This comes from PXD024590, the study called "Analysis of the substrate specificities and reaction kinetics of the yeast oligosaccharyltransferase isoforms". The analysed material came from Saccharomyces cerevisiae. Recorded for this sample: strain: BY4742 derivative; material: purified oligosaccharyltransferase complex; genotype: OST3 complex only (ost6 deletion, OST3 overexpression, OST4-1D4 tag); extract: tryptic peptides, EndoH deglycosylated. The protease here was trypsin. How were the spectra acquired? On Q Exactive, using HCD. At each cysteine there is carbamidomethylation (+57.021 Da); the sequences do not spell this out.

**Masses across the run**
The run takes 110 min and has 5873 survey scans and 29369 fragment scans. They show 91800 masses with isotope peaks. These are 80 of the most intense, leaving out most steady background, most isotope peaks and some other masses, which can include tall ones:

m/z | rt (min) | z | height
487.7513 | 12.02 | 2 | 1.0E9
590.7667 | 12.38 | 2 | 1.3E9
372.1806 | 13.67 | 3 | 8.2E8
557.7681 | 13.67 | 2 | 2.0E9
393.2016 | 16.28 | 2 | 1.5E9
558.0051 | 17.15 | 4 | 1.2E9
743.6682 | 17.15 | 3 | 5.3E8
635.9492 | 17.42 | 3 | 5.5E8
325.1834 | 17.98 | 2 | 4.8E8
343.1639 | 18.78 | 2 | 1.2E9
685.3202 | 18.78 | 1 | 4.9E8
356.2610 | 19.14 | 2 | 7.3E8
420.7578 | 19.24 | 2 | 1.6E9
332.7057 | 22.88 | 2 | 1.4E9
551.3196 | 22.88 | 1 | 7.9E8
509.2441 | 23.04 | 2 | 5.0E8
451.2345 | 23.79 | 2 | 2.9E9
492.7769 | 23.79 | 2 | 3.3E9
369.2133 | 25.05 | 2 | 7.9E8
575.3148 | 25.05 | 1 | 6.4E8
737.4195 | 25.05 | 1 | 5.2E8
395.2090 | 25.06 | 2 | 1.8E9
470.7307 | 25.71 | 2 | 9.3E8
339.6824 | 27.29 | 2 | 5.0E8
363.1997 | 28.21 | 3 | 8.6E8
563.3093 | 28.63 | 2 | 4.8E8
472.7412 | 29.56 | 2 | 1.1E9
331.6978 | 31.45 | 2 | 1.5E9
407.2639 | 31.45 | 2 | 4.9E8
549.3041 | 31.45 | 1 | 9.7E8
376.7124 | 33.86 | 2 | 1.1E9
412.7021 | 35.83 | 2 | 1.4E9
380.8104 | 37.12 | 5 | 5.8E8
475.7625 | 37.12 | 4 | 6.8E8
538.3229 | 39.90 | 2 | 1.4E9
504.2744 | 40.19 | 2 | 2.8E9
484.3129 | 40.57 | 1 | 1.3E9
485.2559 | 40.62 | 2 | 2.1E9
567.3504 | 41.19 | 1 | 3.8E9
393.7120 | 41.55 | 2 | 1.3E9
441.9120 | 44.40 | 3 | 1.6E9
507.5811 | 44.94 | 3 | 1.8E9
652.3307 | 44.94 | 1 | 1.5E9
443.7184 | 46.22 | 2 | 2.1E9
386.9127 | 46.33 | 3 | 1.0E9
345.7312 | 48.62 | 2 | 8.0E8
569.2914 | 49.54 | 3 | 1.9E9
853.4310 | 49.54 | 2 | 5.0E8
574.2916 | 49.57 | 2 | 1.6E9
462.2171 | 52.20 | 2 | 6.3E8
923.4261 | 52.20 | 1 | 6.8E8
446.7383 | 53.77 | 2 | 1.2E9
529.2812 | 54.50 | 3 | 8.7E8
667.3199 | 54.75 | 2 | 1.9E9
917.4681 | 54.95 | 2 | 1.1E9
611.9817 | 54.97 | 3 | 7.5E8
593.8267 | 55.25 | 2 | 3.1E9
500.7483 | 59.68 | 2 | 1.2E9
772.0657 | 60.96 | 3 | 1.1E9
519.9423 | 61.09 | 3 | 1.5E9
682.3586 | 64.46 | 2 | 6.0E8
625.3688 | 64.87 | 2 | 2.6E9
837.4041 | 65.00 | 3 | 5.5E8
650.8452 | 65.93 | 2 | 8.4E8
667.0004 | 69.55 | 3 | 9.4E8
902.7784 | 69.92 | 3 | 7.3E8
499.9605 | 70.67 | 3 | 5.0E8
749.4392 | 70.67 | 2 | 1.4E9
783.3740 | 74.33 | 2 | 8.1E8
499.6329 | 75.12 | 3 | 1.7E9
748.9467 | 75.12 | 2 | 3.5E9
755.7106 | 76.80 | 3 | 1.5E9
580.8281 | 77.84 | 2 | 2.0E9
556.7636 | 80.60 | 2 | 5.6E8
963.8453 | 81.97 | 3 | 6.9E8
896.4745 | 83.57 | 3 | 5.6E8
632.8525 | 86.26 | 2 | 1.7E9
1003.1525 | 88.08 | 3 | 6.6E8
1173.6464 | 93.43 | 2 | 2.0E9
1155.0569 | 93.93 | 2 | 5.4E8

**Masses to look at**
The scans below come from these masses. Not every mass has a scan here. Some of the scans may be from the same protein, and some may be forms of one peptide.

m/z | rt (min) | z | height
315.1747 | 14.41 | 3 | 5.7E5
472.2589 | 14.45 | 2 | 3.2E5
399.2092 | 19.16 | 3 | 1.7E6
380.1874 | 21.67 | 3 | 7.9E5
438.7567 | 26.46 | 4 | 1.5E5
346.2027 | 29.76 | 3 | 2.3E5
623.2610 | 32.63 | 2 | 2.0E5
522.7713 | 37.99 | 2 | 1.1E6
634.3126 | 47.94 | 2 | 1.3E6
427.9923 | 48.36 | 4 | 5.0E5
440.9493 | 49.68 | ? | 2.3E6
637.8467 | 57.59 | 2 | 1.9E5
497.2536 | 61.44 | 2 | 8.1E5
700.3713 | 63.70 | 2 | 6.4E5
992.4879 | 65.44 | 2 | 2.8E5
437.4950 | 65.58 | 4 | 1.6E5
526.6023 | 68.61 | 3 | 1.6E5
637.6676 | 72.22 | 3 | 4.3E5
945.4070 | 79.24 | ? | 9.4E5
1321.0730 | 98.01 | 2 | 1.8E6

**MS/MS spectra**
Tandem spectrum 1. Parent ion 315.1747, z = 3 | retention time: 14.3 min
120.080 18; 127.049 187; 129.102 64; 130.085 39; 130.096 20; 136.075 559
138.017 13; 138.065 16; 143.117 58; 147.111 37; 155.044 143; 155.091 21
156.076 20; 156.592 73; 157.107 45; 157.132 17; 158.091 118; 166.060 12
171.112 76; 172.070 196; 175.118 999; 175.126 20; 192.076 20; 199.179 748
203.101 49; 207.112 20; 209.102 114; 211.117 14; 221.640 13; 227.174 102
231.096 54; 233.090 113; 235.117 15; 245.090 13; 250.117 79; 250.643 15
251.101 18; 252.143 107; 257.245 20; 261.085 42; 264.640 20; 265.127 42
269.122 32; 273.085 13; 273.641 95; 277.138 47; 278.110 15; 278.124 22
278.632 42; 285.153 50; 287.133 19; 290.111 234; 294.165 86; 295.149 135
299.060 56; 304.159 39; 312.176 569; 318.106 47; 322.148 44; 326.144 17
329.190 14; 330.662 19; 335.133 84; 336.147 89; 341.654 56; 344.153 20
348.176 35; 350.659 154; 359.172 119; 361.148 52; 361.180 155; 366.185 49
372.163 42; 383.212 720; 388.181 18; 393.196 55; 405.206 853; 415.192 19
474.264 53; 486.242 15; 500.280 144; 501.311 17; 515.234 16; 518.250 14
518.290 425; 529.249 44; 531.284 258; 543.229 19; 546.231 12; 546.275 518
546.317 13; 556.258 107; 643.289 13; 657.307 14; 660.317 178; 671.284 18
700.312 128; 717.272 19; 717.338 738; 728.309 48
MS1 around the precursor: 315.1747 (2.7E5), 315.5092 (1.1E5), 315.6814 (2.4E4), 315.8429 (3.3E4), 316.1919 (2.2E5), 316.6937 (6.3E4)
Fragment assignments:
175.12	y(1)
312.18	y(2)
156.59	y(2)²⁺
383.21	y(3)
546.28	y(4)
273.64	y(4)²⁺
660.32	y(5)
330.66	y(5)²⁺
717.34	y(6)
359.17	y(6)²⁺
227.17	b(2)
157.11	y(1)-H2O
158.09	y(1)-NH3
294.17	y(2)-H2O
295.15	y(2)-NH3
366.19	y(3)-NH3
529.25	y(4)-NH3
265.13	y(4)-NH3²⁺
643.29	y(5)-NH3
322.15	y(5)-NH3²⁺
700.31	y(6)-NH3
350.66	y(6)-NH3²⁺
199.18	a(2)
143.12	IG-CO internal
171.11	IG internal
172.07	GN internal
209.10	AH internal
250.12	NY-CO internal
278.11	NY internal
285.15	IGN internal
335.13	GNY internal
372.16	YAH internal
136.08	Y immonium
First choice: IIGNYAHR [99%]
From: 1-phosphatidylinositol 3-phosphate 5-kinase FAB1 (FAB1, P34756)

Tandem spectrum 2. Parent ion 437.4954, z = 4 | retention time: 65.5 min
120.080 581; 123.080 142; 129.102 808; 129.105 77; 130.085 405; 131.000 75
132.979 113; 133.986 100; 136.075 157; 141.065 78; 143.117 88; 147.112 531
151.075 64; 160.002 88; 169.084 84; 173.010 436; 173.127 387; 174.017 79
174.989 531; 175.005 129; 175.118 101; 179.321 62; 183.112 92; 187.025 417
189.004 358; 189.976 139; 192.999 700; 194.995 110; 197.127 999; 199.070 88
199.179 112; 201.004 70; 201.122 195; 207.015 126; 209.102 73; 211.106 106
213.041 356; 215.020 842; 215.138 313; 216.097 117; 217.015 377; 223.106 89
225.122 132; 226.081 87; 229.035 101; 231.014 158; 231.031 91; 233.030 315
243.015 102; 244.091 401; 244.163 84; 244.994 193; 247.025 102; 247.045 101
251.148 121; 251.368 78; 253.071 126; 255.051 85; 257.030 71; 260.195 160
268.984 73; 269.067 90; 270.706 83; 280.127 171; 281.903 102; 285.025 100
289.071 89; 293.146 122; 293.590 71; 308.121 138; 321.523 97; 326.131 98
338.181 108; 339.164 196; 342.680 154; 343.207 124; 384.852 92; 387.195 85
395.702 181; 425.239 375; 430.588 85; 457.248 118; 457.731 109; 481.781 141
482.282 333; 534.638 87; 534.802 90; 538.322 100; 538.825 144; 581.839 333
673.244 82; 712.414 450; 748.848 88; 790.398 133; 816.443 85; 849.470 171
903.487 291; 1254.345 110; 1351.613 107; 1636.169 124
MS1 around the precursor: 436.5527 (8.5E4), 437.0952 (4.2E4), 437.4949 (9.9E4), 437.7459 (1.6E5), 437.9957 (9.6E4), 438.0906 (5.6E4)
Fragment assignments:
147.11	y(1)
260.20	y(2)
712.41	y(6)
849.47	y(7)
425.24	y(7)²⁺
481.78	y(8)²⁺
321.52	y(8)³⁺
538.32	y(9)²⁺
581.84	y(10)²⁺
129.10	y(1)-H2O
130.09	y(1)-NH3
225.12	b(2)-H2O
339.16	b(3)-H2O
215.14	a(2)
First choice: ELNEVSLLHMHALLK [99%]
From: 1-phosphatidylinositol 3-phosphate 5-kinase FAB1 (FAB1, P34756)

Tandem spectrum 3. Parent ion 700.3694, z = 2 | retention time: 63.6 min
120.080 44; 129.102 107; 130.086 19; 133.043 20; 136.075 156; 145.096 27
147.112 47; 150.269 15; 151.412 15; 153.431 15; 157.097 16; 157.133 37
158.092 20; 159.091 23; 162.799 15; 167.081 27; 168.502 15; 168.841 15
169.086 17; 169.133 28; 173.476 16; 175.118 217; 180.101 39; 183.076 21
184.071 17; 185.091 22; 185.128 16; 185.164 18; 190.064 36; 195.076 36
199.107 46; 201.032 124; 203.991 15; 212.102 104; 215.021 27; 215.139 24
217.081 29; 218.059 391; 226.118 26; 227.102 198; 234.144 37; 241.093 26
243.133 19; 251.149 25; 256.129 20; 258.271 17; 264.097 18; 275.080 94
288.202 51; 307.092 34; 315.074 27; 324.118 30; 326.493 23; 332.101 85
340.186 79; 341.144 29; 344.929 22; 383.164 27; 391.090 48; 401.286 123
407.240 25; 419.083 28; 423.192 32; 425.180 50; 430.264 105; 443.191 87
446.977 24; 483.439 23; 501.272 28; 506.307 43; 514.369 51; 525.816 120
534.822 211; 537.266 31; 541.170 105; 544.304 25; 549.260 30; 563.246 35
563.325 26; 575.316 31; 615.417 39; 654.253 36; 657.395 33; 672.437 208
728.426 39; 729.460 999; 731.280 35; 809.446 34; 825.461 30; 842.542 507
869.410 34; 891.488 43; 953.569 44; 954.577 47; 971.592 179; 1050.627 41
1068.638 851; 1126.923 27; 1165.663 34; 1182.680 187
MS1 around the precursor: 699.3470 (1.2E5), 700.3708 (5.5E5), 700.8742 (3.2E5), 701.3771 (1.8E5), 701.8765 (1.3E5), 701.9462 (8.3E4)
Fragment assignments:
175.12	y(1)
288.20	y(2)
401.29	y(3)
514.37	y(4)
615.42	y(5)
672.44	y(6)
729.46	y(7)
842.54	y(8)
971.59	y(9)
1068.64	y(10)
534.82	y(10)²⁺
1182.68	y(11)
218.06	b(2)
332.10	b(3)
158.09	y(1)-NH3
953.57	y(9)-H2O
1050.63	y(10)-H2O
525.82	y(10)-H2O²⁺
1165.66	y(11)-NH3
315.07	b(3)-NH3
541.17	b(5)-NH3
654.25	b(6)-NH3
190.06	a(2)
199.11	PE-CO internal
212.10	NP internal
215.14	TI internal
227.10	PE internal
243.13	EL internal
275.08	CN internal
340.19	PEL internal
341.14	NPE internal
133.04	C(cam) immonium
954.58	y(9)-H2O+i
First choice: GCNPELGGTILLR [99%]
From: 1-phosphatidylinositol 3-phosphate 5-kinase FAB1 (FAB1, P34756)

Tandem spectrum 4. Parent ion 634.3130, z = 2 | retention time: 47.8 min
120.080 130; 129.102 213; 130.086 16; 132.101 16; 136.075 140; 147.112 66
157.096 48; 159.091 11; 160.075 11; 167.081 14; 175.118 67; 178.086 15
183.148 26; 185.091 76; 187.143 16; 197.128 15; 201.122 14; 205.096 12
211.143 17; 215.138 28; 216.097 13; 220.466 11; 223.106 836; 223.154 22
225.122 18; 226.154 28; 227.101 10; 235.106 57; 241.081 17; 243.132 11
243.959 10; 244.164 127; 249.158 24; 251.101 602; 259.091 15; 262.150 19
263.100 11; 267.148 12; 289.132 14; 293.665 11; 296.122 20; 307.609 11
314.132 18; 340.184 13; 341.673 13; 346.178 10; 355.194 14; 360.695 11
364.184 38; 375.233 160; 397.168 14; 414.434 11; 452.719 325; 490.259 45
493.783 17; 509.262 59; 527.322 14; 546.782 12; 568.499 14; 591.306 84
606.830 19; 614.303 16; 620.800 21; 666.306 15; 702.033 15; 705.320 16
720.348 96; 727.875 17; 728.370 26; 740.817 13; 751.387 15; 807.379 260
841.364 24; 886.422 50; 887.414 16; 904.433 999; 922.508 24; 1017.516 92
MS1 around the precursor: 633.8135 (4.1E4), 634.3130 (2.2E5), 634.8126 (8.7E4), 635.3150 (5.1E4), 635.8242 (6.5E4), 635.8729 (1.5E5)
Fragment assignments:
175.12	y(1)
262.15	y(2)
375.23	y(3)
490.26	y(4)
591.31	y(5)
720.35	y(6)
807.38	y(7)
904.43	y(8)
452.72	y(8)²⁺
1017.52	y(9)
509.26	y(9)²⁺
251.10	b(2)
364.18	b(3)
886.42	y(8)-H2O
346.18	b(3)-H2O
223.11	a(2)
157.10	PS-CO internal
167.08	PS-H2O internal
183.15	LP-CO internal
185.09	PS internal
201.12	IS internal
211.14	LP internal
296.12	PSE-H2O internal
314.13	PSE internal
136.08	Y immonium
First choice: SYLPSETDISR [99%]
From: 1-phosphatidylinositol 3-phosphate 5-kinase FAB1 (FAB1, P34756)

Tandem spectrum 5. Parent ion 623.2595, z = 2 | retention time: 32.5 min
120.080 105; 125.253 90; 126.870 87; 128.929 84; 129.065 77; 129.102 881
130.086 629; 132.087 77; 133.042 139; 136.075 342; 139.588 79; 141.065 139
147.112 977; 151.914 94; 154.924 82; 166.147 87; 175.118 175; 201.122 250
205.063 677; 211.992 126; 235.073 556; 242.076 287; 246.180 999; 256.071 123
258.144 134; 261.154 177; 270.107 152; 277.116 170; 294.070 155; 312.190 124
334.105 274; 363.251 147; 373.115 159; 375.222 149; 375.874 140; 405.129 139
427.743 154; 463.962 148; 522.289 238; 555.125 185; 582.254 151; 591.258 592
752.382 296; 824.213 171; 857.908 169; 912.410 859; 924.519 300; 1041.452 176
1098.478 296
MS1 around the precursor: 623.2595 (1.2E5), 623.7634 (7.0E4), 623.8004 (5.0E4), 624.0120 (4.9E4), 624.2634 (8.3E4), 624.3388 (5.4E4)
Fragment assignments:
147.11	y(1)
246.18	y(2)
375.22	y(3)
522.29	y(4)
752.38	y(6)
912.41	y(7)
1041.45	y(8)
1098.48	y(9)
205.06	b(2)
334.11	b(3)
129.10	y(1)-H2O
130.09	y(1)-NH3
141.07	b(2)-CH4SO
270.11	b(3)-CH4SO
591.26	p-CH4SO²⁺
277.12	FE internal
120.08	F immonium
133.04	C(cam) immonium
First choice: M[Oxidation]GECETFEVK [99%]
From: 1-phosphatidylinositol 3-phosphate 5-kinase FAB1 (FAB1, P34756)

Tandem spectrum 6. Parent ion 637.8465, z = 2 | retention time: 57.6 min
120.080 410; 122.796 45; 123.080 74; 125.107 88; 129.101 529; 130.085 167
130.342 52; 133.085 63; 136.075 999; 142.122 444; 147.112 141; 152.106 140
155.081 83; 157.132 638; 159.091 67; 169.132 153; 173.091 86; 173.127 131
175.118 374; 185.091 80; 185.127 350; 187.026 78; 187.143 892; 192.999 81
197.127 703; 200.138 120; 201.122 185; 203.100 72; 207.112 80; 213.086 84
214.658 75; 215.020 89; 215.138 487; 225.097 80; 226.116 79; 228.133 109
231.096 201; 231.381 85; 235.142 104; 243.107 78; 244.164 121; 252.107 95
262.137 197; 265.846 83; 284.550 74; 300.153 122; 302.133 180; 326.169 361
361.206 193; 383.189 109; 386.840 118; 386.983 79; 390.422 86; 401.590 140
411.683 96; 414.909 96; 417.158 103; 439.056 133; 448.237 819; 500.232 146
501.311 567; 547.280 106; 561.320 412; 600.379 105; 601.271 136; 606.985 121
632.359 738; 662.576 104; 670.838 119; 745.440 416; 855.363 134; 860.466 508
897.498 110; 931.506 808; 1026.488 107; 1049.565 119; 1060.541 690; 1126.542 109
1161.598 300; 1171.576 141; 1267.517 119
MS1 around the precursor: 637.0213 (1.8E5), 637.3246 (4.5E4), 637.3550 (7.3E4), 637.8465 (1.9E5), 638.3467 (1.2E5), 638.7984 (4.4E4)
Fragment assignments:
147.11	y(1)
262.14	y(2)
361.21	y(3)
448.24	y(4)
561.32	y(5)
632.36	y(6)
745.44	y(7)
860.47	y(8)
931.51	y(9)
1060.54	y(10)
1161.60	y(11)
215.14	b(2)
129.10	y(1)-H2O
130.09	y(1)-NH3
197.13	b(2)-H2O
326.17	b(3)-H2O
187.14	a(2)
157.13	IA-CO internal
173.13	IS-CO internal
185.13	IA internal
201.12	IS internal
203.10	TE-CO internal
213.09	TE-H2O internal
231.10	TE internal
300.15	ADI internal
302.13	TEA internal
417.16	TEAD internal
First choice: LTEADIAISVDK [99%]
From: 1-phosphatidylinositol 3-phosphate 5-kinase FAB1 (FAB1, P34756)

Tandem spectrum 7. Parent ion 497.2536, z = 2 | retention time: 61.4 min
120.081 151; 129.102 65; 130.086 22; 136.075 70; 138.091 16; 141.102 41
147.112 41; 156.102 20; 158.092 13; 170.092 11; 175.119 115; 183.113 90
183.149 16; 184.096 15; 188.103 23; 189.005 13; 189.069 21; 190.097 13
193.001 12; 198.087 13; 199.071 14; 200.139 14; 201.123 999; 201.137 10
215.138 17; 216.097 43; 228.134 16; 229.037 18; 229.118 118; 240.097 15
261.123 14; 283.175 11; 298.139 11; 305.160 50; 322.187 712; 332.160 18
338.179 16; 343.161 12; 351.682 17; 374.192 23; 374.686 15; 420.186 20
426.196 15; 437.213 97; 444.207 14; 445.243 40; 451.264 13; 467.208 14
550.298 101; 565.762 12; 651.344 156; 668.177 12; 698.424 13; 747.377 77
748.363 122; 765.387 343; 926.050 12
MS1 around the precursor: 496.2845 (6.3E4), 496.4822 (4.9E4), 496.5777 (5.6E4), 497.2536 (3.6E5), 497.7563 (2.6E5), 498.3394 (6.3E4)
Fragment assignments:
175.12	y(1)
322.19	y(2)
437.21	y(3)
550.30	y(4)
651.34	y(5)
765.39	y(6)
229.12	b(2)
343.16	b(3)
444.21	b(4)
158.09	y(1)-NH3
305.16	y(2)-NH3
420.19	y(3)-NH3
747.38	y(6)-H2O
748.36	y(6)-NH3
374.19	y(6)-H2O²⁺
374.69	y(6)-NH3²⁺
426.20	b(4)-H2O
201.12	a(2)
188.10	NT-CO internal
198.09	NT-H2O internal
200.14	LN-CO internal
215.14	TL internal
216.10	NT internal
228.13	LN internal
120.08	F immonium
First choice: DLNTLDFR [99%]
From: 1-phosphatidylinositol 3-phosphate 5-kinase FAB1 (FAB1, P34756)

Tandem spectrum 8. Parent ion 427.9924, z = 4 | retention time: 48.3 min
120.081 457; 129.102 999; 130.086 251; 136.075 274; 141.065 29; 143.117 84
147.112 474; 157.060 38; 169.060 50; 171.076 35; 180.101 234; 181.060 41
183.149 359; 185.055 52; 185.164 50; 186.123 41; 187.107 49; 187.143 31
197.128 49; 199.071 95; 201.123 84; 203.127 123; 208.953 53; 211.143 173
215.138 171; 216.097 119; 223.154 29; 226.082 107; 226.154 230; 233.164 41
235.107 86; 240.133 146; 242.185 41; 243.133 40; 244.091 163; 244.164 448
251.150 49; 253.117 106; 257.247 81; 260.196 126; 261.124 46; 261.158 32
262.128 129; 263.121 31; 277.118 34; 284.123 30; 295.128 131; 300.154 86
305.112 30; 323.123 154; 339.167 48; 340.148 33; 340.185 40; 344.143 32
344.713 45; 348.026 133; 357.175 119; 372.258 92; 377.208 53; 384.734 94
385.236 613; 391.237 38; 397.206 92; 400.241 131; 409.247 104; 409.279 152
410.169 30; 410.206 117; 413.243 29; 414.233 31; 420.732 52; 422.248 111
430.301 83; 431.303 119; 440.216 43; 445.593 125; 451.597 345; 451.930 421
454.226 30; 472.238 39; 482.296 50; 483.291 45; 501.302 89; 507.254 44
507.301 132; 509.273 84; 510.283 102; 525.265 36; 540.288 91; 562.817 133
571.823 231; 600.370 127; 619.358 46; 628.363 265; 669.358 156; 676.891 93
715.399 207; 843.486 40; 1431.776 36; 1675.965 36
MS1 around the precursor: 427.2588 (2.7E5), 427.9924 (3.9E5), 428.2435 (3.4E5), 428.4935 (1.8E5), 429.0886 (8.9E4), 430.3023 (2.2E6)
Fragment assignments:
147.11	y(1)
244.16	y(2)
372.26	y(3)
501.30	y(4)
600.37	y(5)
715.40	y(6)
843.49	y(7)
422.25	y(7)²⁺
507.30	y(9)²⁺
571.82	y(10)²⁺
628.36	y(11)²⁺
676.89	y(12)²⁺
451.60	y(12)³⁺
244.09	b(2)
357.18	b(3)
454.23	b(4)
129.10	y(1)-H2O
130.09	y(1)-NH3
226.15	y(2)-H2O
483.29	y(4)-H2O
413.24	y(7)-H2O²⁺
562.82	y(10)-H2O²⁺
619.36	y(11)-H2O²⁺
226.08	b(2)-H2O
339.17	b(3)-H2O
340.15	b(3)-NH3
216.10	a(2)
300.15	LEG internal
340.19	ELP internal
344.14	DVE internal
397.21	PLEG internal
414.23	GLKD internal
472.24	KDVE internal
451.93	y(12)³⁺+i
First choice: NELPLEGLKDVEKPK [99%]
From: 1-phosphatidylinositol 3-phosphate 5-kinase FAB1 (FAB1, P34756)

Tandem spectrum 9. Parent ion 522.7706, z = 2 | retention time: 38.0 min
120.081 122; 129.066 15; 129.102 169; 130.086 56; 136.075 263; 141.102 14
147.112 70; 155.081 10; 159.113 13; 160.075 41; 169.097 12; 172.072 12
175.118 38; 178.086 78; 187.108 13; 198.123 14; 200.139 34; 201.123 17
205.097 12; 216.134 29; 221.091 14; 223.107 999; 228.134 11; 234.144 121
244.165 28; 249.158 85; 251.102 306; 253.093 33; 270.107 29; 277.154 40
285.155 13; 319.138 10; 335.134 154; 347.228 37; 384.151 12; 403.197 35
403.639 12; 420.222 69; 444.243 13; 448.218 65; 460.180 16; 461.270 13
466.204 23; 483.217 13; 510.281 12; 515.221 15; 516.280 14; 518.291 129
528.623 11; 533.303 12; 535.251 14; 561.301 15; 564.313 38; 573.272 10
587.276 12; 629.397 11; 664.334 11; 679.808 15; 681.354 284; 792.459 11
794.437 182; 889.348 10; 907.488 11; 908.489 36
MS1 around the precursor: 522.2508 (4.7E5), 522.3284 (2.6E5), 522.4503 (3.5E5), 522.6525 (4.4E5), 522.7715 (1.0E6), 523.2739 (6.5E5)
Fragment assignments:
147.11	y(1)
234.14	y(2)
347.23	y(3)
461.27	y(4)
518.29	y(5)
681.35	y(6)
794.44	y(7)
251.10	b(2)
129.10	y(1)-H2O
130.09	y(1)-NH3
216.13	y(2)-H2O
444.24	y(4)-NH3
223.11	a(2)
172.07	GN internal
200.14	NI-CO internal
201.12	IS internal
221.09	YG internal
228.13	NI internal
249.16	YI-CO internal
277.15	YI internal
285.16	GNI internal
335.13	YGN internal
448.22	IYGN internal
136.08	Y immonium
First choice: SYIYGNISK [99%]
From: 1-phosphatidylinositol 3-phosphate 5-kinase FAB1 (FAB1, P34756)

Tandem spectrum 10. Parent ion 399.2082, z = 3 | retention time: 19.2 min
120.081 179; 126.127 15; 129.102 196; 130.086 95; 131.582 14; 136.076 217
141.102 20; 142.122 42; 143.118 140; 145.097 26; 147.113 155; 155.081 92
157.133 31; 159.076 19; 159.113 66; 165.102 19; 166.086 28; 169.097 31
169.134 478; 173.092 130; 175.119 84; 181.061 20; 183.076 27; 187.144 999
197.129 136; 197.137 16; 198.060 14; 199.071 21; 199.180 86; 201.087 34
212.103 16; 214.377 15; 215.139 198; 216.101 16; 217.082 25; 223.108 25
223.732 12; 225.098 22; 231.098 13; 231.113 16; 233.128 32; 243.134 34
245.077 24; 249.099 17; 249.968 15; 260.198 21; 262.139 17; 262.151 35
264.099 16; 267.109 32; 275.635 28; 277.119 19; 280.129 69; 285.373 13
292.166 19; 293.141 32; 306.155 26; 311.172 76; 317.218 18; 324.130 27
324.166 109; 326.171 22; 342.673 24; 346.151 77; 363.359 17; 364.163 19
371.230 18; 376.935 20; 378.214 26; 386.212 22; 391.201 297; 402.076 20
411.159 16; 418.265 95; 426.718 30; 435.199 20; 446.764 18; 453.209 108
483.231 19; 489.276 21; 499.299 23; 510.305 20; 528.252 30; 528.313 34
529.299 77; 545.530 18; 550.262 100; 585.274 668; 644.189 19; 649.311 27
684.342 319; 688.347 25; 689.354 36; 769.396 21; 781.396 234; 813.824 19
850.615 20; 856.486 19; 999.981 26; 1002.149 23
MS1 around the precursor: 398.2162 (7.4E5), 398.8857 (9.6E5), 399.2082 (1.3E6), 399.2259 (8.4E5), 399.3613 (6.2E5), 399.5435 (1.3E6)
Fragment assignments:
175.12	y(1)
262.15	y(2)
528.25	y(4)
585.27	y(5)
293.14	y(5)²⁺
684.34	y(6)
342.67	y(6)²⁺
781.40	y(7)
391.20	y(7)²⁺
426.72	y(8)²⁺
215.14	b(2)
197.13	b(2)-H2O
326.17	b(3)-H2O
187.14	a(2)
141.10	AP-CO internal
169.10	AP internal
173.09	EA-CO internal
183.08	EA-H2O internal
201.09	EA internal
225.10	HS internal
243.13	LE internal
249.10	EH-H2O internal
267.11	EH internal
324.13	GEH internal
411.16	GEHS internal
First choice: TLEAPVGEHSR [99%]
From: 1-phosphatidylinositol 3-phosphate 5-kinase FAB1 (FAB1, P34756)

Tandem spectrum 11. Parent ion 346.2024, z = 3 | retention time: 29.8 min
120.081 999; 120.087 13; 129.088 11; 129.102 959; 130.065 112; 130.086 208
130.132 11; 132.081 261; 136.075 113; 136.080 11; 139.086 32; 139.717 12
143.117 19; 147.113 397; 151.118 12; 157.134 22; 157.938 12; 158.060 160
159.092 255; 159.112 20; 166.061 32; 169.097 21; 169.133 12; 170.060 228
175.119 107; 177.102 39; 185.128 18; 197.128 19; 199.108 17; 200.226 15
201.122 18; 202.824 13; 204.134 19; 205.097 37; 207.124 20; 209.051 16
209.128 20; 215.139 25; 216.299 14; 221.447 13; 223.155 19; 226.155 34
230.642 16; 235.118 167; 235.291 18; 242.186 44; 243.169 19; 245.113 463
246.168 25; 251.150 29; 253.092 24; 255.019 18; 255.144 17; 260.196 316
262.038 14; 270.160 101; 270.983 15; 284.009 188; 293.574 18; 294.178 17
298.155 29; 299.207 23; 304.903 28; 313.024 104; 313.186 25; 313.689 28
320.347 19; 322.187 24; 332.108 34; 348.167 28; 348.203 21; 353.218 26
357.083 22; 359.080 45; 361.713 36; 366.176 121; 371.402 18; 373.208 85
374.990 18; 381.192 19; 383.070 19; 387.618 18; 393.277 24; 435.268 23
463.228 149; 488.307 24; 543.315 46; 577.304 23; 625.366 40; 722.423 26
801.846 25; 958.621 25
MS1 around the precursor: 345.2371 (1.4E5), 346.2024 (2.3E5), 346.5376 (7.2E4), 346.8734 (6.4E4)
Fragment assignments:
147.11	y(1)
260.20	y(2)
488.31	y(4)
625.37	y(5)
313.19	y(5)²⁺
209.13	y(5)³⁺
722.42	y(6)
361.71	y(6)²⁺
129.10	y(1)-H2O
130.09	y(1)-NH3
242.19	y(2)-H2O
243.17	y(2)-NH3
298.16	b(2)-NH3
159.09	W immonium
First choice: WKPHIDIK [85%]
From: 1-phosphatidylinositol 3-phosphate 5-kinase FAB1 (FAB1, P34756)

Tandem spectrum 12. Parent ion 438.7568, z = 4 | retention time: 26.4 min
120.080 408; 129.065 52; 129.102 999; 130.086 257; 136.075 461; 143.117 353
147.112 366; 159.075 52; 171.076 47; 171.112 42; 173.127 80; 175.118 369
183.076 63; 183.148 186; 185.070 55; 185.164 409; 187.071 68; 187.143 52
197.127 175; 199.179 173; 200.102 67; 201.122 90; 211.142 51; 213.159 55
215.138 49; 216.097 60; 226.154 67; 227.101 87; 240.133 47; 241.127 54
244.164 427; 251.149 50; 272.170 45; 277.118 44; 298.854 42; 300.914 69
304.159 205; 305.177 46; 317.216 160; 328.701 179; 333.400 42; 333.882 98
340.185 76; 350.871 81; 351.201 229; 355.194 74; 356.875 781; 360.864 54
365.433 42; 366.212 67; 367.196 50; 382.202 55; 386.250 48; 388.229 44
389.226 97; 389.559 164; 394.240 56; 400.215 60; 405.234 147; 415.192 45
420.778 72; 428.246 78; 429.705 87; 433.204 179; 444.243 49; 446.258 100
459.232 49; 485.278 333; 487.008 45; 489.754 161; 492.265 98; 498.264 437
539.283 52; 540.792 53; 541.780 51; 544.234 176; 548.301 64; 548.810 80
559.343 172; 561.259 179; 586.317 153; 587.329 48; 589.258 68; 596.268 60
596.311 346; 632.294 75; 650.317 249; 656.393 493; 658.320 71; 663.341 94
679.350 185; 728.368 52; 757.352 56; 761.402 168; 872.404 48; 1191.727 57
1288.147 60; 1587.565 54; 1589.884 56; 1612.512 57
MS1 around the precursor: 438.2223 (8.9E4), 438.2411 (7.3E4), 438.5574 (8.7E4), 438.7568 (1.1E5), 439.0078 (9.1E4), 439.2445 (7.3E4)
Fragment assignments:
147.11	y(1)
317.22	y(3)
446.26	y(4)
559.34	y(5)
656.39	y(6)
328.70	y(6)²⁺
386.25	b(3)
492.27	b(8)²⁺
548.81	b(9)²⁺
129.10	y(1)-H2O
130.09	y(1)-NH3
428.25	y(4)-H2O
241.13	b(2)-NH3
First choice: TRKPEKNELPLEGLK [99%]
From: 1-phosphatidylinositol 3-phosphate 5-kinase FAB1 (FAB1, P34756)

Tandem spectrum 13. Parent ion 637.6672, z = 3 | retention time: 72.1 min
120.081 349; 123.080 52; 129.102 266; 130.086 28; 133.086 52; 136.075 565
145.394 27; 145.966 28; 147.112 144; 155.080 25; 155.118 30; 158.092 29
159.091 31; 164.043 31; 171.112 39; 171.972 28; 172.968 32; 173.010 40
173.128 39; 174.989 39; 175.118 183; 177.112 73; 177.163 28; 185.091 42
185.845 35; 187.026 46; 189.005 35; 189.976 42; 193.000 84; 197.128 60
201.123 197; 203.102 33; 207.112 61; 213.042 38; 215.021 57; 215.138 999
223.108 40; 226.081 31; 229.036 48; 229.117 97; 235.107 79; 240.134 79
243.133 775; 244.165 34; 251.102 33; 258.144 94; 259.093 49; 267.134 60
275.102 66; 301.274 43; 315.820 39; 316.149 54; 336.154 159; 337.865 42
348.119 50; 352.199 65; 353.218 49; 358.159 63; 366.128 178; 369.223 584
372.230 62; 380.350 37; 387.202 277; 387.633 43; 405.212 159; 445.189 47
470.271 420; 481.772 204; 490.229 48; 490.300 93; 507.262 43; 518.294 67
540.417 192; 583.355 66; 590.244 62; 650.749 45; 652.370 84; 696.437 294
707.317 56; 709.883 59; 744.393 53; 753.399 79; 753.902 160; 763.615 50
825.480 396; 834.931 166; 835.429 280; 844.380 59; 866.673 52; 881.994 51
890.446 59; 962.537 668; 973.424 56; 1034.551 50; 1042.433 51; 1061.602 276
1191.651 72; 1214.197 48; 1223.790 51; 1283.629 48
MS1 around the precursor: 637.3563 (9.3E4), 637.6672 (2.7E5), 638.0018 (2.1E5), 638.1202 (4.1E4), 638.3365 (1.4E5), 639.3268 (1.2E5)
Fragment assignments:
175.12	y(1)
369.22	y(3)
470.27	y(4)
583.36	y(5)
696.44	y(6)
825.48	y(7)
962.54	y(8)
481.77	y(8)²⁺
1061.60	y(9)
652.37	y(11)²⁺
709.88	y(12)²⁺
753.40	y(13)²⁺
834.93	y(14)²⁺
243.13	b(2)
158.09	y(1)-NH3
352.20	y(3)-NH3
744.39	y(13)-H2O²⁺
890.45	y(15)-H2O²⁺
590.24	b(5)-H2O
215.14	a(2)
201.12	DL-CO internal
223.11	YS-CO internal
229.12	DL internal
251.10	YS internal
316.15	SDL internal
348.12	YSD-H2O internal
358.16	DLE internal
366.13	YSD internal
445.19	SDLE internal
136.08	Y immonium
835.43	y(14)²⁺+i
First choice: LEYSDLEVHELITPPR [99%]
From: 1-phosphatidylinositol 3-phosphate 5-kinase FAB1 (FAB1, P34756)

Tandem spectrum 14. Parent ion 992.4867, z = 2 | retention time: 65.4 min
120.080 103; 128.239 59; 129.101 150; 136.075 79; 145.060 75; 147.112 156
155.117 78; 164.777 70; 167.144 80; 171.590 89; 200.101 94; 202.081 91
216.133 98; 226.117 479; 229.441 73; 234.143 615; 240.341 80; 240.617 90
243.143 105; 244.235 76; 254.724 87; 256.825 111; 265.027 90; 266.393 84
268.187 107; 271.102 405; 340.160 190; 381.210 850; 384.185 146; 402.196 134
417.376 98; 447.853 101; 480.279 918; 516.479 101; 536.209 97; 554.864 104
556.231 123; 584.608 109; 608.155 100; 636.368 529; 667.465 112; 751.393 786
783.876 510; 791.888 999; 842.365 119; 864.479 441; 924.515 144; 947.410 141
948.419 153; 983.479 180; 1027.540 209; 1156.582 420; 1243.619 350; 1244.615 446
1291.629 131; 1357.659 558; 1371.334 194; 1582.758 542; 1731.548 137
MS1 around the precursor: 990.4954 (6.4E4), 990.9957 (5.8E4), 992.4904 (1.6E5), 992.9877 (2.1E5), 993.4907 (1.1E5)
Fragment assignments:
147.11	y(1)
234.14	y(2)
381.21	y(3)
480.28	y(4)
636.37	y(6)
751.39	y(7)
864.48	y(8)
1027.54	y(9)
1156.58	y(10)
1243.62	y(11)
1357.66	y(12)
1582.76	y(14)
791.89	y(14)²⁺
402.20	b(5)
129.10	y(1)-H2O
216.13	y(2)-H2O
384.19	b(5)-H2O
983.48	p-H2O²⁺
145.06	SG internal
202.08	NS internal
226.12	PQ internal
340.16	PQN internal
556.23	PQNSE internal
120.08	F immonium
136.08	Y immonium
1244.62	y(11)+i
First choice: ISGGSPQNSEYIDGVVFSK [99%]
From: 1-phosphatidylinositol 3-phosphate 5-kinase FAB1 (FAB1, P34756)

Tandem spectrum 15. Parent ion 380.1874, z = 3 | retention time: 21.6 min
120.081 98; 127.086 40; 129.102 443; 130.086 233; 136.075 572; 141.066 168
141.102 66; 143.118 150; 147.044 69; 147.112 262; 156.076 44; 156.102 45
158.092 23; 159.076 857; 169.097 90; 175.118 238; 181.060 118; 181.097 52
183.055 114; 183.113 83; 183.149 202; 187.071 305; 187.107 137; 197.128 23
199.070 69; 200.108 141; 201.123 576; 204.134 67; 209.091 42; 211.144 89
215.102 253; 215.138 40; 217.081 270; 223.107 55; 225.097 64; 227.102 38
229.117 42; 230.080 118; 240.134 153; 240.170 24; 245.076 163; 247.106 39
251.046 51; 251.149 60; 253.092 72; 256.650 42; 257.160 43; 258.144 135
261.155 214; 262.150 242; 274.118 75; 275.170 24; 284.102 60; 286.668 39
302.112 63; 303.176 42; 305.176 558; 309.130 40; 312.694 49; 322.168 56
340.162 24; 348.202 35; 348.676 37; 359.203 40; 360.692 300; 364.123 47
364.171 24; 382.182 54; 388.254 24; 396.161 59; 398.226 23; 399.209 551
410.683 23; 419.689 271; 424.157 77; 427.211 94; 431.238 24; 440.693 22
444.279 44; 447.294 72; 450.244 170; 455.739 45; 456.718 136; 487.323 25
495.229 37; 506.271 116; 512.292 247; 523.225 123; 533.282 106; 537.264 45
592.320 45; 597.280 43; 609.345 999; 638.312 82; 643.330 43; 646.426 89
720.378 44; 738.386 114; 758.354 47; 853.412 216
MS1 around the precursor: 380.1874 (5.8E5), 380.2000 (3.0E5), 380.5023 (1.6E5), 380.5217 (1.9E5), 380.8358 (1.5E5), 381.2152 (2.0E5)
Fragment assignments:
175.12	y(1)
262.15	y(2)
399.21	y(3)
200.11	y(3)²⁺
512.29	y(4)
256.65	y(4)²⁺
609.35	y(5)
305.18	y(5)²⁺
738.39	y(6)
853.41	y(7)
427.21	y(7)²⁺
187.07	b(2)
158.09	y(1)-NH3
382.18	y(3)-NH3
592.32	y(5)-NH3
720.38	y(6)-H2O
360.69	y(6)-H2O²⁺
159.08	a(2)
258.14	a(3)
348.20	PLH internal
First choice: DAVDEPLHSR [99%]
From: 1-phosphatidylinositol 3-phosphate 5-kinase FAB1 (FAB1, P34756)

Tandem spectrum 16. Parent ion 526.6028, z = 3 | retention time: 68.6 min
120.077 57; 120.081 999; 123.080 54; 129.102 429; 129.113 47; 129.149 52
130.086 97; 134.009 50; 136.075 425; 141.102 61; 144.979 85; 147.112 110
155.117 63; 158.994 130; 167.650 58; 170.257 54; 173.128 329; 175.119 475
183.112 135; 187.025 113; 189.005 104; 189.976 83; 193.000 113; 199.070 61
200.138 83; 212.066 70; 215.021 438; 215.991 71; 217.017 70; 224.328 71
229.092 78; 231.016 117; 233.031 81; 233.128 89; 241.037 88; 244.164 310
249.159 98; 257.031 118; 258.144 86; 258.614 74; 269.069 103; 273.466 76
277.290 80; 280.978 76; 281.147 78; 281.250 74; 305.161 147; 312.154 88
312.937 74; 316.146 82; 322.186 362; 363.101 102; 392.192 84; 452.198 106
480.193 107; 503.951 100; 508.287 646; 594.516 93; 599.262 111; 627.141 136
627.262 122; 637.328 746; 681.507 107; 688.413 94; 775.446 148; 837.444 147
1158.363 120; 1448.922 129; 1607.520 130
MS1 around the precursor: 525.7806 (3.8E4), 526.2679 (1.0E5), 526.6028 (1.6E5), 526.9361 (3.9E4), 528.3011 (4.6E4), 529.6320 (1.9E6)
Fragment assignments:
175.12	y(1)
322.19	y(2)
508.29	y(4)
637.33	y(5)
837.44	y(7)
229.09	b(2)
480.19	b(4)
627.26	b(5)
305.16	y(2)-NH3
212.07	b(2)-NH3
452.20	a(4)
120.08	F immonium
129.11	R immonium
First choice: NNNHFLSIESVFR as its M+1 isotope [99%]
From: 1-phosphatidylinositol 3-phosphate 5-kinase FAB1 (FAB1, P34756)

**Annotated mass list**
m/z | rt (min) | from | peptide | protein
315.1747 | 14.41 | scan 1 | IIGNYAHR | FAB1
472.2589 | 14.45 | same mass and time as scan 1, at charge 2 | IIGNYAHR | FAB1
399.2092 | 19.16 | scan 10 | TLEAPVGEHSR | FAB1
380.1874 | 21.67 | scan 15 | DAVDEPLHSR | FAB1
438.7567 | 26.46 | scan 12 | TRKPEKNELPLEGLK | FAB1
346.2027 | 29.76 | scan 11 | WKPHIDIK | FAB1
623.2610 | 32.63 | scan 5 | M[Oxidation]GECETFEVK | FAB1
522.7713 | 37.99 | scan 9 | SYIYGNISK | FAB1
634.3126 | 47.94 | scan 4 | SYLPSETDISR | FAB1
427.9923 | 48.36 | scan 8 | NELPLEGLKDVEKPK | FAB1
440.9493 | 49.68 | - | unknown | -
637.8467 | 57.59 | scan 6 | LTEADIAISVDK | FAB1
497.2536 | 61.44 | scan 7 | DLNTLDFR | FAB1
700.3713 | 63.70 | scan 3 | GCNPELGGTILLR | FAB1
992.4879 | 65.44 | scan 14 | ISGGSPQNSEYIDGVVFSK | FAB1
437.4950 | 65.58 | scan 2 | ELNEVSLLHMHALLK | FAB1
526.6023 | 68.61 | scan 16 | NNNHFLSIESVFR as its M+1 isotope | FAB1
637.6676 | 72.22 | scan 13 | LEYSDLEVHELITPPR | FAB1
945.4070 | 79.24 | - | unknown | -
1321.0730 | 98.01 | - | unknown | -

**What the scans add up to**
- Scans 1, 2, 3, 4, 5, 6, 7, 8, 9, 10, 11, 12, 13, 14, 15 and 16: 16 peptides of 1-phosphatidylinositol 3-phosphate 5-kinase FAB1 (FAB1, P34756). These scans cover residues 543-550, 787-801, 835-842, 851-869, 897-909, 966-977, 984-1002, 1009-1021, 1352-1367, 1371-1378, 1479-1489, 1520-1540, 1702-1711 and 1724-1734 of its 2278 residues.